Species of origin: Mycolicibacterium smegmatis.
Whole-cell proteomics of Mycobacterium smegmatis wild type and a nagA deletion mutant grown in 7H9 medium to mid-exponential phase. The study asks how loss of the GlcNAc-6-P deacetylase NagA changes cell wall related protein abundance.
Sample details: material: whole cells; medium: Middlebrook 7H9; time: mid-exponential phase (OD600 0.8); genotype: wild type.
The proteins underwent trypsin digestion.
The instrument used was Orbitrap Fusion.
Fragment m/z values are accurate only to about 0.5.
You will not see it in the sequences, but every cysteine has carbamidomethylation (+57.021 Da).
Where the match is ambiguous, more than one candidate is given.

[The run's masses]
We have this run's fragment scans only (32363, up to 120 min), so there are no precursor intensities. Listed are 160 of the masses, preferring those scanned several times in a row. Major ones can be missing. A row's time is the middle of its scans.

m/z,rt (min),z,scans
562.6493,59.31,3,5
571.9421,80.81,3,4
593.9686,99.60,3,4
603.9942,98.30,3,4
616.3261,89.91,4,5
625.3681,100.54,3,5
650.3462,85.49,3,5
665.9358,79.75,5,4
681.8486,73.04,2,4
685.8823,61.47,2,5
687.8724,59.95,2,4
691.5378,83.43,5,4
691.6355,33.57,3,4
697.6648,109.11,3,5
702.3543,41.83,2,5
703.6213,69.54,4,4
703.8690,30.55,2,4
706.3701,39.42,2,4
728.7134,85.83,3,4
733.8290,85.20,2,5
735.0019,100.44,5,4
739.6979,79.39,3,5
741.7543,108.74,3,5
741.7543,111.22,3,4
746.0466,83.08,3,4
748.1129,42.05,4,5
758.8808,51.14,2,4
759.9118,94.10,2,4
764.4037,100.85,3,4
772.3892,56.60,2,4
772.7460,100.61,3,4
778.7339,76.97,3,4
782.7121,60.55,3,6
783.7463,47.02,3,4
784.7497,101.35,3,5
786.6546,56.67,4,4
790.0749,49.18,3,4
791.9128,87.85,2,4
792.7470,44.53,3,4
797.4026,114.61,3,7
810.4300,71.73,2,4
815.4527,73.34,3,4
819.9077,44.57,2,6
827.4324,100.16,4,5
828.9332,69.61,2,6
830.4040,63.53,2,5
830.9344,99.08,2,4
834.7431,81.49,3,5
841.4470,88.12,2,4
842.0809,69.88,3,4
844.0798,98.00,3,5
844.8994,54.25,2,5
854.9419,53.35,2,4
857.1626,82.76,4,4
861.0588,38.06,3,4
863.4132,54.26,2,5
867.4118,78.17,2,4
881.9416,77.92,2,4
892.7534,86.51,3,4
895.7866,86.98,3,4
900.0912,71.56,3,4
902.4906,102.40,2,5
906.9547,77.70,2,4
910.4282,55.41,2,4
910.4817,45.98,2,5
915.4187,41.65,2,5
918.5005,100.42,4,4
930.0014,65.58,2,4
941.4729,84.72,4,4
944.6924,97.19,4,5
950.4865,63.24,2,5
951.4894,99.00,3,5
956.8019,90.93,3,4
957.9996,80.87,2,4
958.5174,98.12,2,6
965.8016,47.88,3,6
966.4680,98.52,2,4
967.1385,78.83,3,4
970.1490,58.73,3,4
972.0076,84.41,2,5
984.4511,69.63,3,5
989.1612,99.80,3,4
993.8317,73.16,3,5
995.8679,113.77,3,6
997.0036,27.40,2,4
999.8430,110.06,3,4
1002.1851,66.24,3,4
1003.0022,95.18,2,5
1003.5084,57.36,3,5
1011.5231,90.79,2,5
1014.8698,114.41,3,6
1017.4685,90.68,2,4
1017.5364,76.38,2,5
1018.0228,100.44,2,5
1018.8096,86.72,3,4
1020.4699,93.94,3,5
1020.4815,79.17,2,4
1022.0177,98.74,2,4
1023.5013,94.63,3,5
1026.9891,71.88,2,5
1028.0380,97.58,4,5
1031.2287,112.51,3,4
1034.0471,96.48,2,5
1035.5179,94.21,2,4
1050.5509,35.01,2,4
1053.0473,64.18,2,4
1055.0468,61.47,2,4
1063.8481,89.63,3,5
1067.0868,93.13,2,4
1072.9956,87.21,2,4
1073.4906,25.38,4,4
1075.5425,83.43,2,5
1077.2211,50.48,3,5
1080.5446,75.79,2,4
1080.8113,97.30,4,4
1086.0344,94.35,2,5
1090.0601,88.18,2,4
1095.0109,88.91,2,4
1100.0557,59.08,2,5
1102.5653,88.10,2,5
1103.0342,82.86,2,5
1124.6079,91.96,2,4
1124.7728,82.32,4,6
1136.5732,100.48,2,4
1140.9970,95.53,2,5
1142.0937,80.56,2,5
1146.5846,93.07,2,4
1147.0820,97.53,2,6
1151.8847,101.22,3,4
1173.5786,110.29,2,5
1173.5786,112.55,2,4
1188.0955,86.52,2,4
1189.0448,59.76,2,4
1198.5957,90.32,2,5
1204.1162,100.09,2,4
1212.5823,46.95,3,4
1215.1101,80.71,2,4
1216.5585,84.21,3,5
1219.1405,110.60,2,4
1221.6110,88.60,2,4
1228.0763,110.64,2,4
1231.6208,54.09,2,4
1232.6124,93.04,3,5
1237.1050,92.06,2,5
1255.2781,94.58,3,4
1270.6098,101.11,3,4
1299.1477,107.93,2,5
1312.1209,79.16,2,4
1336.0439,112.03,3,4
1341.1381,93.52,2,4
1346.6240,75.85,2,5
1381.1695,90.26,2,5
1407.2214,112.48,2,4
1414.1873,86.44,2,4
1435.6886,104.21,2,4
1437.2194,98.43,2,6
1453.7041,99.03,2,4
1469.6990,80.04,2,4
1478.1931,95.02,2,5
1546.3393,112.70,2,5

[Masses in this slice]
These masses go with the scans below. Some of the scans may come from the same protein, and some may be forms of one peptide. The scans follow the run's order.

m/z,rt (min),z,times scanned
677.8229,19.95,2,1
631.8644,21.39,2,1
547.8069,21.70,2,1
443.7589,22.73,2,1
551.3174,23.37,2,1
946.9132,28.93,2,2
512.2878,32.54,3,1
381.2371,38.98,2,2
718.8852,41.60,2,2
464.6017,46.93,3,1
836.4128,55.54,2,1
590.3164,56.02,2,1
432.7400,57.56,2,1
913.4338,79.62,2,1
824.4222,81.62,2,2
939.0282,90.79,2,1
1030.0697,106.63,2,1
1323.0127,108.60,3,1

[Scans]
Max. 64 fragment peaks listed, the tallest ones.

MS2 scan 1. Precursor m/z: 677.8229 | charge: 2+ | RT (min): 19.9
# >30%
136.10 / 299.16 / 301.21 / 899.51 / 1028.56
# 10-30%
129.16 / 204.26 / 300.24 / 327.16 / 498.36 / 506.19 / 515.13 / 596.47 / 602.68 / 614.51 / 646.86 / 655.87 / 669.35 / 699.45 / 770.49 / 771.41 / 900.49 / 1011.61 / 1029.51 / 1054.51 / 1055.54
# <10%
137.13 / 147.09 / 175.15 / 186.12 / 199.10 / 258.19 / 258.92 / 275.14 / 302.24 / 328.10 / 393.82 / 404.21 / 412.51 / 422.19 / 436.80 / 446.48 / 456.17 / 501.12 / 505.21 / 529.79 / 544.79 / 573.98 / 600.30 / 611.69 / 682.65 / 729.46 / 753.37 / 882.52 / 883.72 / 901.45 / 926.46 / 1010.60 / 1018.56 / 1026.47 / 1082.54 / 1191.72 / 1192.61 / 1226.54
Marked peaks: 129.16 y1-H2O; 147.09 y1; 186.12 y2-H2O; 204.26 y2; 299.16 a2; 301.21 y3; 327.16 b2; 456.17 b3; 515.13 y9²⁺; 596.47 y10²⁺; 699.45 y6; 770.49 y7; 882.52 y8-NH3; 899.51 y8; 900.49 y8+i; 926.46 b7; 1010.60 y9-H2O; 1011.61 y9-NH3; 1026.47 a8; 1028.56 y9; 1029.51 y9+i; 1054.51 b8; 1055.54 b8+i; 1191.72 y10
Peptide: YYEEANRQPGK, high

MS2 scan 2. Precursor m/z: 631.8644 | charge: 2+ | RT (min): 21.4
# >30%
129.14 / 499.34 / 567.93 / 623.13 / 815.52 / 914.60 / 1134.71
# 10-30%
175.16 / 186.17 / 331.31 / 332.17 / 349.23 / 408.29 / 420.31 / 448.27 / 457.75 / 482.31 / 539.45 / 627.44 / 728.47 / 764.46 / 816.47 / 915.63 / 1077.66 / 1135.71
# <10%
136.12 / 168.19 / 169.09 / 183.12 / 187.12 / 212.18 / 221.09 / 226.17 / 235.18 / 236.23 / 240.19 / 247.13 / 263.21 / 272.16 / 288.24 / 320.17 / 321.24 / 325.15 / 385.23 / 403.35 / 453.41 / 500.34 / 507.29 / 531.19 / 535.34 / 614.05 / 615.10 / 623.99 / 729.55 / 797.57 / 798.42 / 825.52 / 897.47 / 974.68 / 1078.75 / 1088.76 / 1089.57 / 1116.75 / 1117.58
Marked peaks: 136.12 imm(Y); 168.19 b2-H2O; 169.09 b2-NH3; 175.16 y1; 186.17 b2; 288.24 y2; 321.24 a3; 331.31 b3-H2O; 332.17 b3-NH3; 349.23 b3; 385.23 y3-NH3; 408.29 y7²⁺; 420.31 a4; 448.27 b4; 457.75 y8²⁺; 482.31 y4-NH3; 499.34 y4; 500.34 y4+i; 507.29 a5; 535.34 b5; 539.45 y9²⁺; 567.93 y10²⁺; 623.13 parent-H2O²⁺; 627.44 y5; 728.47 y6; 729.55 y6+i; 764.46 b7; 797.57 y7-H2O; 798.42 y7-NH3; 815.52 y7; 816.47 y7+i; 897.47 y8-NH3; 914.60 y8; 915.63 y8+i; 1077.66 y9; 1078.75 y9+i; 1088.76 b10; 1089.57 b10+i; 1116.75 y10-H2O; 1117.58 y10-NH3; 1134.71 y10; 1135.71 y10+i
Peptide: KGYVSTKPNIR, high

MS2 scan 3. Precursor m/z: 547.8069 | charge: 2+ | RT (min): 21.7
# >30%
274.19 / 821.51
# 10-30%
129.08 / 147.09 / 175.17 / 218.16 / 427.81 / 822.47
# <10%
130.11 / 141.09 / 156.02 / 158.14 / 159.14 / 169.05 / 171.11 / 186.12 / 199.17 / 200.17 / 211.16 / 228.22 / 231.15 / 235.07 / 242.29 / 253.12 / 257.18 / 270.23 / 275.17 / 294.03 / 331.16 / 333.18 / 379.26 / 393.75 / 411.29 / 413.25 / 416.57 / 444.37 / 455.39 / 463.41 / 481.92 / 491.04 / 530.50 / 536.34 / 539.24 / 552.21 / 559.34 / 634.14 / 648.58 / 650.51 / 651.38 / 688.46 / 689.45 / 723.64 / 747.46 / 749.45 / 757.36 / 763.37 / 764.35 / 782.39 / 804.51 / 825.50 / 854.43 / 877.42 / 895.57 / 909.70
Marked peaks: 158.14 y1-NH3; 175.17 y1; 242.29 a2; 253.12 b2-NH3; 257.18 y2-NH3; 270.23 b2; 274.19 y2; 379.26 a3; 536.34 b4; 559.34 y5; 804.51 b7-NH3; 821.51 b7; 822.47 b7+i; 825.50 y7
Peptide: LRHEGIDVR, high

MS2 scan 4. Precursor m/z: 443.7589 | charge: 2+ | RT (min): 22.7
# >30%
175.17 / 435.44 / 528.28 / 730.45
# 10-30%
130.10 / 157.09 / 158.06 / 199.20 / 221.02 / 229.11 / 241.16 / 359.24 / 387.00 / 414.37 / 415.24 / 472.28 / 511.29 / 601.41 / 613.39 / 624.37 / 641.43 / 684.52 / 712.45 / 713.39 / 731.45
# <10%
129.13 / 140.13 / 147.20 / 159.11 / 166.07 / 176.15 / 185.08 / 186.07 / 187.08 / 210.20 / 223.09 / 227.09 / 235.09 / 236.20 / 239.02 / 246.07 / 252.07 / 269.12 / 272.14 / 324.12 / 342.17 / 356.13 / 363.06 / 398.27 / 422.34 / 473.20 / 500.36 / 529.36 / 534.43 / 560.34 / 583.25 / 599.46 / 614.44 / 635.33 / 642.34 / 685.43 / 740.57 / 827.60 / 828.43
Marked peaks: 129.13 a1; 157.09 y1-H2O; 175.17 y1; 246.07 y2; 269.12 b2-NH3; 359.24 y3; 398.27 b3-NH3; 415.24 b3; 472.28 y4; 473.20 y4+i; 500.36 a4; 511.29 b4-NH3; 528.28 b4; 529.36 b4+i; 601.41 y5; 613.39 a5; 624.37 b5-NH3; 641.43 b5; 642.34 b5+i; 712.45 b6; 730.45 y6; 731.45 y6+i
Peptide: REEILAR, high

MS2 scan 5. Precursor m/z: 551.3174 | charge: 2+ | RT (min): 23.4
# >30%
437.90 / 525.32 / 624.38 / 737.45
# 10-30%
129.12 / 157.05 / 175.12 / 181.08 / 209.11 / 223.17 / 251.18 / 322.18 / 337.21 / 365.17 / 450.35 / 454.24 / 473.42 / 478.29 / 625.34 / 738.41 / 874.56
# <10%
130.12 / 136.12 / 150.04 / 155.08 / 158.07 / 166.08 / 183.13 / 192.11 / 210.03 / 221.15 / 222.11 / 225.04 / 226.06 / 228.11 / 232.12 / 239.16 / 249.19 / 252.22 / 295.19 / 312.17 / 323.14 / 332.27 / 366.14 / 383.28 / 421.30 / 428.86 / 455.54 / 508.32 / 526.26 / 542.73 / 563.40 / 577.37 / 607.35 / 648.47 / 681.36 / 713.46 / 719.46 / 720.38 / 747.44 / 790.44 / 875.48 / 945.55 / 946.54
Marked peaks: 129.12 a2; 157.05 b2; 175.12 y1; 228.11 b3; 295.19 y2-NH3; 312.17 y2; 337.21 a4; 365.17 b4; 383.28 y3; 437.90 y8²⁺; 454.24 y4; 473.42 y9²⁺; 478.29 b5; 508.32 y5-NH3; 525.32 y5; 526.26 y5+i; 577.37 b6; 607.35 y6-NH3; 624.38 y6; 625.34 y6+i; 648.47 b7; 719.46 b8; 720.38 y7-NH3; 737.45 y7; 738.41 y7+i; 790.44 b9; 874.56 y8; 875.48 y8+i; 945.55 y9; 946.54 y9+i
Peptide: GVAHLVAAAHR, high

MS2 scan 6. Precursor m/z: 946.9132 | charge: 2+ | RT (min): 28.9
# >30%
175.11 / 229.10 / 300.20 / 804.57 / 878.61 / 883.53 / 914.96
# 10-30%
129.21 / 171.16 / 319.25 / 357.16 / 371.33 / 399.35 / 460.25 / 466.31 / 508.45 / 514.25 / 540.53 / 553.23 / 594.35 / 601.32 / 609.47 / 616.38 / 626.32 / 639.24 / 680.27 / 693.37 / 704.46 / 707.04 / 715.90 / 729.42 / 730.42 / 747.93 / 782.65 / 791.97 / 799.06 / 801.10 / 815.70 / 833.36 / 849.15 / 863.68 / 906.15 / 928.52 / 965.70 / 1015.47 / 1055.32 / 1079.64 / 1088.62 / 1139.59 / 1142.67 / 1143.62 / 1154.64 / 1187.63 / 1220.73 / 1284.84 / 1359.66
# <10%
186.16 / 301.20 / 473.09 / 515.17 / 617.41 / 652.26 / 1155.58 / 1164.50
Marked peaks: 175.11 y1; 229.10 b2; 300.20 b3; 319.25 y3; 399.35 b4; 466.31 y4; 540.53 y10²⁺; 553.23 y5; 626.32 y12²⁺; 747.93 y15²⁺
Peptide: IDAVAGDGDHGQGM(ox)SFGSR, high

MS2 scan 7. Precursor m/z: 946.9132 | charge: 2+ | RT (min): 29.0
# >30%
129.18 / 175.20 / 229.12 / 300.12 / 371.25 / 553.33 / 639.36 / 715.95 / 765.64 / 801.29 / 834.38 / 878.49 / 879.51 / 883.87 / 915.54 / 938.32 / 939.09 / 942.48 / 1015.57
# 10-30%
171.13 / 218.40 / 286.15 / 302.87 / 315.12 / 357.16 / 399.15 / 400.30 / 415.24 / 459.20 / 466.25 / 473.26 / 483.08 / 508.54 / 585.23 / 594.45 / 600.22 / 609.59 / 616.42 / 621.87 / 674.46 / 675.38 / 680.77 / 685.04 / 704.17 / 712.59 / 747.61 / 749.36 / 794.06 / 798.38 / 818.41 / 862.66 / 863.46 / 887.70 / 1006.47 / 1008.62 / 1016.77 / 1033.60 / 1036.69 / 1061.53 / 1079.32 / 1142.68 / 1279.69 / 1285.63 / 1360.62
The same precursor as scan 6 and at about the same time. The peaks in common include that scan's b2, b3, b4, y1, y4 and y5.
Marked peaks: 175.20 y1; 229.12 b2; 300.12 b3; 371.25 a4; 399.15 b4; 466.25 y4; 553.33 y5; 712.59 y14²⁺; 938.32 parent-H2O²⁺; 942.48 y9; 1008.62 b11; 1061.53 y10-H2O
Peptide: IDAVAGDGDHGQGM(ox)SFGSR, high

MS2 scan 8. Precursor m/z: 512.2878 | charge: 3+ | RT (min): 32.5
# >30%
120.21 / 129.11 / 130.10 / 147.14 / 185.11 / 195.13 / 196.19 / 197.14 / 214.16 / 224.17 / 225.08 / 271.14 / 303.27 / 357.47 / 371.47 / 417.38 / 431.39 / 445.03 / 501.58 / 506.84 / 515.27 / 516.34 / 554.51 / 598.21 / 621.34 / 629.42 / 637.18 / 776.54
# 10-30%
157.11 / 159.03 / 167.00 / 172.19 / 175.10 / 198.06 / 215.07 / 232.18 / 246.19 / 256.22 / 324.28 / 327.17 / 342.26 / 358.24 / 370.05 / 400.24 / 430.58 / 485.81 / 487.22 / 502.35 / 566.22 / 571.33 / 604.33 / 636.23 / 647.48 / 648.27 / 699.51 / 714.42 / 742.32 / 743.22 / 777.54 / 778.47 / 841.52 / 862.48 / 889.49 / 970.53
Marked peaks: 120.21 imm(F); 129.11 y1-H2O; 147.14 y1; 214.16 a2; 224.17 b2-H2O; 246.19 y2; 303.27 y3; 324.28 b3-NH3 or y9³⁺; 370.05 y10³⁺; 400.24 y4-NH3 or a4; 417.38 y4; 485.81 y9²⁺; 516.34 y5; 554.51 y10²⁺; 598.21 y11²⁺; 604.33 b6-H2O; 629.42 y6; 647.48 y12²⁺; 776.54 y7; 777.54 y7+i; 889.49 b8-NH3; 970.53 y9
Peptide: QLVSHGHFLVNGVK, high

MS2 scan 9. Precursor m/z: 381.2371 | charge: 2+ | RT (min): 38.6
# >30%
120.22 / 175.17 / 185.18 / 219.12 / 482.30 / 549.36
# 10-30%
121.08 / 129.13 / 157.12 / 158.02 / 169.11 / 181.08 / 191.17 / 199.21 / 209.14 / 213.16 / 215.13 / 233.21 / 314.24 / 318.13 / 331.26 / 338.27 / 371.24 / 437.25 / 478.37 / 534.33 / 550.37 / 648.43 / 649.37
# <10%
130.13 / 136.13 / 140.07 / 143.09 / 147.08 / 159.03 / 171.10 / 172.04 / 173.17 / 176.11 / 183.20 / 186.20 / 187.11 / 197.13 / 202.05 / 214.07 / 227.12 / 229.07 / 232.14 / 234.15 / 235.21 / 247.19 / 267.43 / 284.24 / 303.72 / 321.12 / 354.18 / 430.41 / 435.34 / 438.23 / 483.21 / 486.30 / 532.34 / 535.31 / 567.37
Marked peaks: 120.22 imm(F); 157.12 y1-H2O; 175.17 y1; 185.18 a2; 213.16 b2; 215.13 y2-NH3; 232.14 y2; 284.24 b3; 314.24 y3-NH3; 331.26 y3; 478.37 y4; 532.34 y5-NH3; 549.36 y5; 550.37 y5+i; 648.43 y6; 649.37 y6+i
Peptide: IVAFVGR, high

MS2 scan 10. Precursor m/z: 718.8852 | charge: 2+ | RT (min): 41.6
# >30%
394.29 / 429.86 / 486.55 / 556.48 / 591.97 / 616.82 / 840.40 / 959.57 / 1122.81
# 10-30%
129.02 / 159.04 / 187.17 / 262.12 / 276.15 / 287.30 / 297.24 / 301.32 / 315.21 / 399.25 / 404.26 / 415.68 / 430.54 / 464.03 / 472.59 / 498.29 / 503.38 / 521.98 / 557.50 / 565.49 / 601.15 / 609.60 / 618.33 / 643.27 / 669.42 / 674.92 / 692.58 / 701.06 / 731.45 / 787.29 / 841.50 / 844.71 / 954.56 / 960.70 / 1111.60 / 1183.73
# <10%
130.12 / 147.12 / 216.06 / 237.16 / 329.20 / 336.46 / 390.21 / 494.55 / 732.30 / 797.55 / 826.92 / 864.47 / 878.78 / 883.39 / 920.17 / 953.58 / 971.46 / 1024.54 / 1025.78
Marked peaks: 147.12 y1; 187.17 b2; 276.15 y2; 287.30 a3; 297.24 b3-H2O; 315.21 b3; 404.26 y3; 503.38 y4; 618.33 y5; 669.42 y11²⁺; 731.45 y6; 732.30 y6+i; 844.71 y7; 959.57 y8; 960.70 y8+i; 1122.81 y9
Peptide: VSQYDIIDVKEK, high

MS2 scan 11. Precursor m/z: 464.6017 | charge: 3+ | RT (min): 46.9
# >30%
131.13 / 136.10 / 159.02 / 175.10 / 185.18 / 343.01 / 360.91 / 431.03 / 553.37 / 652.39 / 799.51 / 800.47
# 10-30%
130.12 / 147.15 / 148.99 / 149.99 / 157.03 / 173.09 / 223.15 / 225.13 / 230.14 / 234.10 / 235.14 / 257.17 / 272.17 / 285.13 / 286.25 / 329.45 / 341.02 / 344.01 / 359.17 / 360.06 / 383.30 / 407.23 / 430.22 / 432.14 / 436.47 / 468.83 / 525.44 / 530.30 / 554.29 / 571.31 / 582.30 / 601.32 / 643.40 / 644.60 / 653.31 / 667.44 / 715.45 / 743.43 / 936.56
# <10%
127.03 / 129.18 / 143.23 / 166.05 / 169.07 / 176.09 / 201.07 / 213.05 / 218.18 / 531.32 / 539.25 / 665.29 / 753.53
Marked peaks: 131.13 a2; 159.02 b2; 175.10 y1; 230.14 b3; 383.30 y3; 468.83 y8²⁺; 525.44 y9²⁺; 553.37 y5; 554.29 y5+i; 652.39 y6; 653.31 y6+i; 799.51 y7; 936.56 y8
Peptide: SAALLHFVGIAHR, high

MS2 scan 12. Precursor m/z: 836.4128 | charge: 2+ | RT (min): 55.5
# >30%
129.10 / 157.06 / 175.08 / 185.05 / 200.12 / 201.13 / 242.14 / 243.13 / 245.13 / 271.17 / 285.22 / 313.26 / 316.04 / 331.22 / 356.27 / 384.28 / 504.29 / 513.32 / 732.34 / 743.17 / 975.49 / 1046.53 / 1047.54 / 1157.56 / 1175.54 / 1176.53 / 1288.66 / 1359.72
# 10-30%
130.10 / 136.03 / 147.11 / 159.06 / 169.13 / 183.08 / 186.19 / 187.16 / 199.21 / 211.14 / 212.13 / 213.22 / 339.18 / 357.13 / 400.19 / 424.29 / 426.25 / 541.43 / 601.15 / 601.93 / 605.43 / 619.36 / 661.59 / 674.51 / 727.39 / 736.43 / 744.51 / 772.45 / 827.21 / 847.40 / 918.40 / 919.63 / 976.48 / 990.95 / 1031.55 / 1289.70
Marked peaks: 157.06 a2 or y1-H2O; 175.08 y1; 185.05 b2; 242.14 b3; 285.22 a4; 313.26 b4; 356.27 a5; 384.28 b5; 504.29 y4; 619.36 y5; 732.34 y6; 736.43 b9-H2O; 744.51 y15²⁺; 847.40 y7; 918.40 y8; 975.49 y9; 976.48 y9+i; 1046.53 y10; 1047.54 y10+i; 1175.54 y11; 1176.53 y11+i; 1288.66 y12; 1289.70 y12+i; 1359.72 y13
Peptide: IAGAAIEAGADLDEAER, high

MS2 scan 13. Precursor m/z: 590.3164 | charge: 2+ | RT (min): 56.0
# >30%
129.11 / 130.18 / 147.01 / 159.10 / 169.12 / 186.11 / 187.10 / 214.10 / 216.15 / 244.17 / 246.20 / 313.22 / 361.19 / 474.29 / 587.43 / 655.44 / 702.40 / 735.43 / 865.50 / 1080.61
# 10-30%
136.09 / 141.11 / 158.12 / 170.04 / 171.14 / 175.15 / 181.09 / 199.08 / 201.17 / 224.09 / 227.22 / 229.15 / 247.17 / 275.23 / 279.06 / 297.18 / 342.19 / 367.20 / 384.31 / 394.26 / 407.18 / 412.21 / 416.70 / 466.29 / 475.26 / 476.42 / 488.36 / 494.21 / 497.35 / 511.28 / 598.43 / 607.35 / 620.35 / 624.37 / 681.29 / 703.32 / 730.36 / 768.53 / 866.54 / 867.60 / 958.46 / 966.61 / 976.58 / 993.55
Compared with scan 10, the neutral mass is about 257.14 Da lighter. Shared peaks include that scan's y1. Moved by the same mass: that scan's y4 to 246.20 (y2 here), y5 to 361.19 (y3 here), y6 to 474.29 (y4 here), y7 to 587.43 (y5 here), y8 to 702.40 (y6 here).
Marked peaks: 129.11 y1-H2O; 136.09 imm(Y); 147.01 y1; 159.10 a2; 169.12 b2-H2O; 229.15 y2-NH3; 246.20 y2; 297.18 b3-H2O; 361.19 y3; 474.29 y4; 475.26 y4+i; 497.35 y8²⁺; 587.43 y5; 702.40 y6; 703.32 y6+i; 865.50 y7; 866.54 y7+i; 993.55 y8; 1080.61 y9
Peptide: VSQYDIIDVK, high

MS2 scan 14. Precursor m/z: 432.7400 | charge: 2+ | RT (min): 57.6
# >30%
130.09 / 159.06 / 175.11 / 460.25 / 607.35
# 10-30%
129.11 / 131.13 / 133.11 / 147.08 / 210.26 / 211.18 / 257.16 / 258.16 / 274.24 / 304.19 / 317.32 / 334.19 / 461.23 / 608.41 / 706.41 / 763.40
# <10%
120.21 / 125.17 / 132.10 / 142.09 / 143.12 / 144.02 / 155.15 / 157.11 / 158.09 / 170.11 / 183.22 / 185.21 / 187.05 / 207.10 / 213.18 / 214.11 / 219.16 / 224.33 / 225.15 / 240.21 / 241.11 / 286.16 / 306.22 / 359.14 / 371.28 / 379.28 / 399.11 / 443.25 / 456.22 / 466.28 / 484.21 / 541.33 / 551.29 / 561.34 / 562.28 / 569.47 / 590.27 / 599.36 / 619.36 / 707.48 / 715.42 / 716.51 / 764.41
Marked peaks: 120.21 imm(F); 157.11 y1-H2O; 158.09 y1-NH3; 175.11 y1; 240.21 b3-H2O; 257.16 y2-NH3; 258.16 b3; 274.24 y2; 304.19 y4²⁺; 443.25 y3-NH3; 460.25 y3; 461.23 y3+i; 590.27 y4-NH3; 607.35 y4; 608.41 y4+i; 706.41 y5; 707.48 y5+i; 763.40 y6; 764.41 y6+i
Peptide: TGVFWVR, high

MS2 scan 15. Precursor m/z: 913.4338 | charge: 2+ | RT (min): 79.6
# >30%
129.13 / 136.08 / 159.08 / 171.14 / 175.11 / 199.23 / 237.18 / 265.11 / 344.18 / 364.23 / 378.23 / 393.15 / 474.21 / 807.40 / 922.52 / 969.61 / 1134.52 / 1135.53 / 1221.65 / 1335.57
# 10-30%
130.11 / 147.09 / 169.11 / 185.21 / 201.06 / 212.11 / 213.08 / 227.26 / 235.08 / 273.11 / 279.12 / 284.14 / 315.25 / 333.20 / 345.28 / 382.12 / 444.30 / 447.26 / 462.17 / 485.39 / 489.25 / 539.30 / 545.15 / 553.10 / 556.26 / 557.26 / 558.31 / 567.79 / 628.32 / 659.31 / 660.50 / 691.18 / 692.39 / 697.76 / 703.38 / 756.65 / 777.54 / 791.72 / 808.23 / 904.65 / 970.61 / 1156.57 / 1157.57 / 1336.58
Marked peaks: 136.08 imm(Y); 175.11 y1; 237.18 a2; 265.11 b2; 378.23 b3; 462.17 y8²⁺; 474.21 y4; 567.79 y10²⁺; 692.39 b6; 807.40 y7; 808.23 y7+i; 904.65 parent-H2O²⁺; 922.52 y8; 1134.52 y10; 1135.53 y10+i; 1221.65 y11; 1335.57 y12; 1336.58 y12+i
Peptide: TYLLNSPDDFADEAVR, high

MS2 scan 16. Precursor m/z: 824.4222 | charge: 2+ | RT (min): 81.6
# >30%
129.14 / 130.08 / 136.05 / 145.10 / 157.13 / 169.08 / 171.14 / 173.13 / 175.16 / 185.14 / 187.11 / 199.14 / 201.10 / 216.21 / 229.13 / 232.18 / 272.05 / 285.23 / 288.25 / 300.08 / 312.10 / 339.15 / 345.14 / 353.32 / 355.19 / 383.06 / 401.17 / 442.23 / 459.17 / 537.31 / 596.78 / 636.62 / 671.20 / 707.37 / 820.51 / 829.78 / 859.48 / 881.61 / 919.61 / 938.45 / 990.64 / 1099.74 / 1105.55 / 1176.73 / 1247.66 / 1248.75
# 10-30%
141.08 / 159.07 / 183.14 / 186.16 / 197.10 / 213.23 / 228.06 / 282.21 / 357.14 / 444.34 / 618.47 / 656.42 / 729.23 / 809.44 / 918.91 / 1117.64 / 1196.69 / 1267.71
Marked peaks: 145.10 a2; 157.13 y1-H2O; 173.13 b2; 175.16 y1; 272.05 b3; 401.17 b4; 444.34 a5; 537.31 y5; 707.37 y7; 729.23 b8; 820.51 y8; 919.61 y9; 990.64 y10; 1105.55 y11; 1176.73 y12; 1247.66 y13; 1248.75 y13+i; 1267.71 b14-H2O
Peptide: TAVEAADAVIAVSSGMR, high

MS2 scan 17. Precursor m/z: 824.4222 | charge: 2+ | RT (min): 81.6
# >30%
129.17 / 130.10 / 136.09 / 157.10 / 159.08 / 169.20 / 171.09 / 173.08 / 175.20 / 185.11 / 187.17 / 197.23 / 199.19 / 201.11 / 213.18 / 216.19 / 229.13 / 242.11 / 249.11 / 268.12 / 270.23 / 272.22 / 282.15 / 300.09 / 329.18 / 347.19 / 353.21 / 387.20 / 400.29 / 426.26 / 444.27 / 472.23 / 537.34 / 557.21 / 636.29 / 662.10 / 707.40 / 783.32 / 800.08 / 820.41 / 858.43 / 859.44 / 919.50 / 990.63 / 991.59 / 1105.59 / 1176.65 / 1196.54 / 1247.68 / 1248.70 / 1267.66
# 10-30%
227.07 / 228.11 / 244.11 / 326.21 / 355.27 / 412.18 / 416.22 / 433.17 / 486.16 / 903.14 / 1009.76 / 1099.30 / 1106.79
Same precursor as scan 16 and at about the same time. Shared peaks include that scan's y5, y7, y8, y9, y10, y11, y12 and y13.
Marked peaks: 157.10 y1-H2O; 173.08 b2; 175.20 y1; 244.11 a3; 272.22 b3; 433.17 y4-NH3; 472.23 b5; 537.34 y5; 636.29 y6; 707.40 y7; 820.41 y8; 919.50 y9; 990.63 y10; 991.59 y10+i; 1105.59 y11; 1106.79 y11+i; 1176.65 y12; 1247.68 y13; 1248.70 y13+i; 1267.66 b14-H2O
Peptide: TAVEAADAVIAVSSGMR, high

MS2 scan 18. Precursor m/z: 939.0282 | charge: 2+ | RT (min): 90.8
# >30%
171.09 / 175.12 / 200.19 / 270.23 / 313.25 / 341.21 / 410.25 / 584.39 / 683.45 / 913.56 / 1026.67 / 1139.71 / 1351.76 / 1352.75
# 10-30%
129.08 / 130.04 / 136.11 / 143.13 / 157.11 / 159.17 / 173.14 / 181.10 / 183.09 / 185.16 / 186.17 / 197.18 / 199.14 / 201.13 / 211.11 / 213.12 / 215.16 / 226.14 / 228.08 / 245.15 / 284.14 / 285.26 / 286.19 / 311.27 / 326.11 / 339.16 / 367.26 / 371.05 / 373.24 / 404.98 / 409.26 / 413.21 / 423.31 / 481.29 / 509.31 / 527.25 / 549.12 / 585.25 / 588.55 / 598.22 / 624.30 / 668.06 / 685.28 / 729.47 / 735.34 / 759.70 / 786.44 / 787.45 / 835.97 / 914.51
Marked peaks: 143.13 a2; 157.11 y1-H2O; 171.09 b2; 175.12 y1; 270.23 b3; 313.25 a4; 341.21 b4; 373.24 y3; 509.31 b6-NH3; 584.39 y6; 585.25 y6+i; 683.45 y7; 913.56 y9; 914.51 y9+i; 1026.67 y10; 1139.71 y11; 1351.76 y13; 1352.75 y13+i
Peptide: GLVAANPDLLTEVPGGVVR, high

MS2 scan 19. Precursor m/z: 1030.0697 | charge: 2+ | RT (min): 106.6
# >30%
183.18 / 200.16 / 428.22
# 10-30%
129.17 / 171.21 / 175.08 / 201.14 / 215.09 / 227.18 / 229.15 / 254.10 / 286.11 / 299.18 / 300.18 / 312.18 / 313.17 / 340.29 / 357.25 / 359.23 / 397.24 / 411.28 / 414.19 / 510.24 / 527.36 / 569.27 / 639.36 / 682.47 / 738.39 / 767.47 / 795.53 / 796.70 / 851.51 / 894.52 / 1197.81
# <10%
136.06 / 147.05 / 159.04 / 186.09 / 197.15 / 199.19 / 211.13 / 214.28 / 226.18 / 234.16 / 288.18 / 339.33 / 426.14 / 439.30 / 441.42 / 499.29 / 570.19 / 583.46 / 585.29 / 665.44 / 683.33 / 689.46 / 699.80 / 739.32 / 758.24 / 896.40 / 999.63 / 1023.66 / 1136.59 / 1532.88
Marked peaks: 129.17 y1-H2O; 136.06 imm(Y); 147.05 y1; 183.18 b2-NH3; 200.16 b2; 234.16 y2; 313.17 b3; 397.24 y3; 411.28 b4-NH3; 428.22 b4; 499.29 a5; 510.24 b5-NH3 or y4; 527.36 b5; 639.36 y5; 738.39 y6; 739.32 y6+i; 851.51 y7
Peptide: AQIDVPLTEQLIVELYSK, high

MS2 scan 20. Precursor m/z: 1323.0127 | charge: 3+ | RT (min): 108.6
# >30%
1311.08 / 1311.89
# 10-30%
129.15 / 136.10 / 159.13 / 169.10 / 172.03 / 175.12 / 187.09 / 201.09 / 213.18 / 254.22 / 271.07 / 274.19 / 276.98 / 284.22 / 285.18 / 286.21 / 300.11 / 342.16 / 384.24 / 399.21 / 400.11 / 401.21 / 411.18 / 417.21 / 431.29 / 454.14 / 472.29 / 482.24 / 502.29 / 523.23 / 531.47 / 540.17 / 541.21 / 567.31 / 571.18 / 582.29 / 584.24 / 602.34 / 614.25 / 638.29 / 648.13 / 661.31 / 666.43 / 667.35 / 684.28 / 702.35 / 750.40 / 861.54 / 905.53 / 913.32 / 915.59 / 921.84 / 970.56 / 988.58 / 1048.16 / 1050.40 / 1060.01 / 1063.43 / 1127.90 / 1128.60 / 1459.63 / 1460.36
Marked peaks: 136.10 imm(Y); 159.13 imm(W); 172.03 b2; 175.12 y1; 285.18 b3; 400.11 b4; 584.24 b6-H2O; 602.34 b6; 684.28 b7-NH3; 1050.40 b9; 1127.90 y21²⁺; 1128.60 y10; 1311.08 y25²⁺
Peptide: NGIDTTVWYPAEPGPDESVLAELGVDLNRPIVAFVGR, fairly high

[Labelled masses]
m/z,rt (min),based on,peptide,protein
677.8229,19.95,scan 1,YYEEANRQPGK,rpsD
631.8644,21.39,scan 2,KGYVSTKPNIR,3'-phosphoadenosine 5'-phosphosulfate sulfotransferase (PAPS reductase)/FAD synthetase (I7G3E1)
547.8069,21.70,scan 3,LRHEGIDVR,lerK
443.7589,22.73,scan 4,REEILAR,3'-phosphoadenosine 5'-phosphosulfate sulfotransferase (PAPS reductase)/FAD synthetase (I7G3E1)
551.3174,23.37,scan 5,GVAHLVAAAHR,glgM
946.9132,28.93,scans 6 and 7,IDAVAGDGDHGQGM(ox)SFGSR,lerK
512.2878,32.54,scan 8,QLVSHGHFLVNGVK,rpsD
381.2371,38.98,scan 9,IVAFVGR,glgM (or a close relative)
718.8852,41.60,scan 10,VSQYDIIDVKEK,rpsD
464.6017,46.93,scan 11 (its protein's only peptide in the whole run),SAALLHFVGIAHR,Branched-chain amino acid ABC transporter (LivG) (I7FDP2) (rests on one peptide)
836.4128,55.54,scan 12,IAGAAIEAGADLDEAER,lerK
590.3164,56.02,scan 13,VSQYDIIDVK,rpsD
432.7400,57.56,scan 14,TGVFWVR,glgM
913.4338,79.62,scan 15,TYLLNSPDDFADEAVR,lerK
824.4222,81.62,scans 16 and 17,TAVEAADAVIAVSSGMR,glgM
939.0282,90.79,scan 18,GLVAANPDLLTEVPGGVVR,lerK
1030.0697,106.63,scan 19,AQIDVPLTEQLIVELYSK,rpsD
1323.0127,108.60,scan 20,NGIDTTVWYPAEPGPDESVLAELGVDLNRPIVAFVGR,glgM

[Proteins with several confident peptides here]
- Scans 1, 8, 10, 13 and 19: 5 peptides of Small ribosomal subunit protein uS4 (rpsD, A0QSL7). These scans cover residues 70-80, 111-124, 132-143 and 184-201 of its 201 residues.
- Scans 2 and 4: 2 peptides of 3'-phosphoadenosine 5'-phosphosulfate sulfotransferase (PAPS reductase)/FAD synthetase (MSMEI_1210, I7G3E1). These scans cover residues 140-150 and 257-263 of its 302 residues.
- Scans 3, 6, 7, 12, 15 and 18: 5 peptides of L-erythrulose 1-kinase (lerK, A0R758). These scans cover residues 2-36, 119-127, 158-174 and 390-408 of its 571 residues.
- Scans 5, 9, 14, 16, 17 and 20: 5 peptides of Alpha-maltose-1-phosphate synthase (glgM, A0R2E2). These scans cover residues 135-151, 171-207, 213-223 and 258-264 of its 387 residues. 1 of the peptides could also come from a close relative.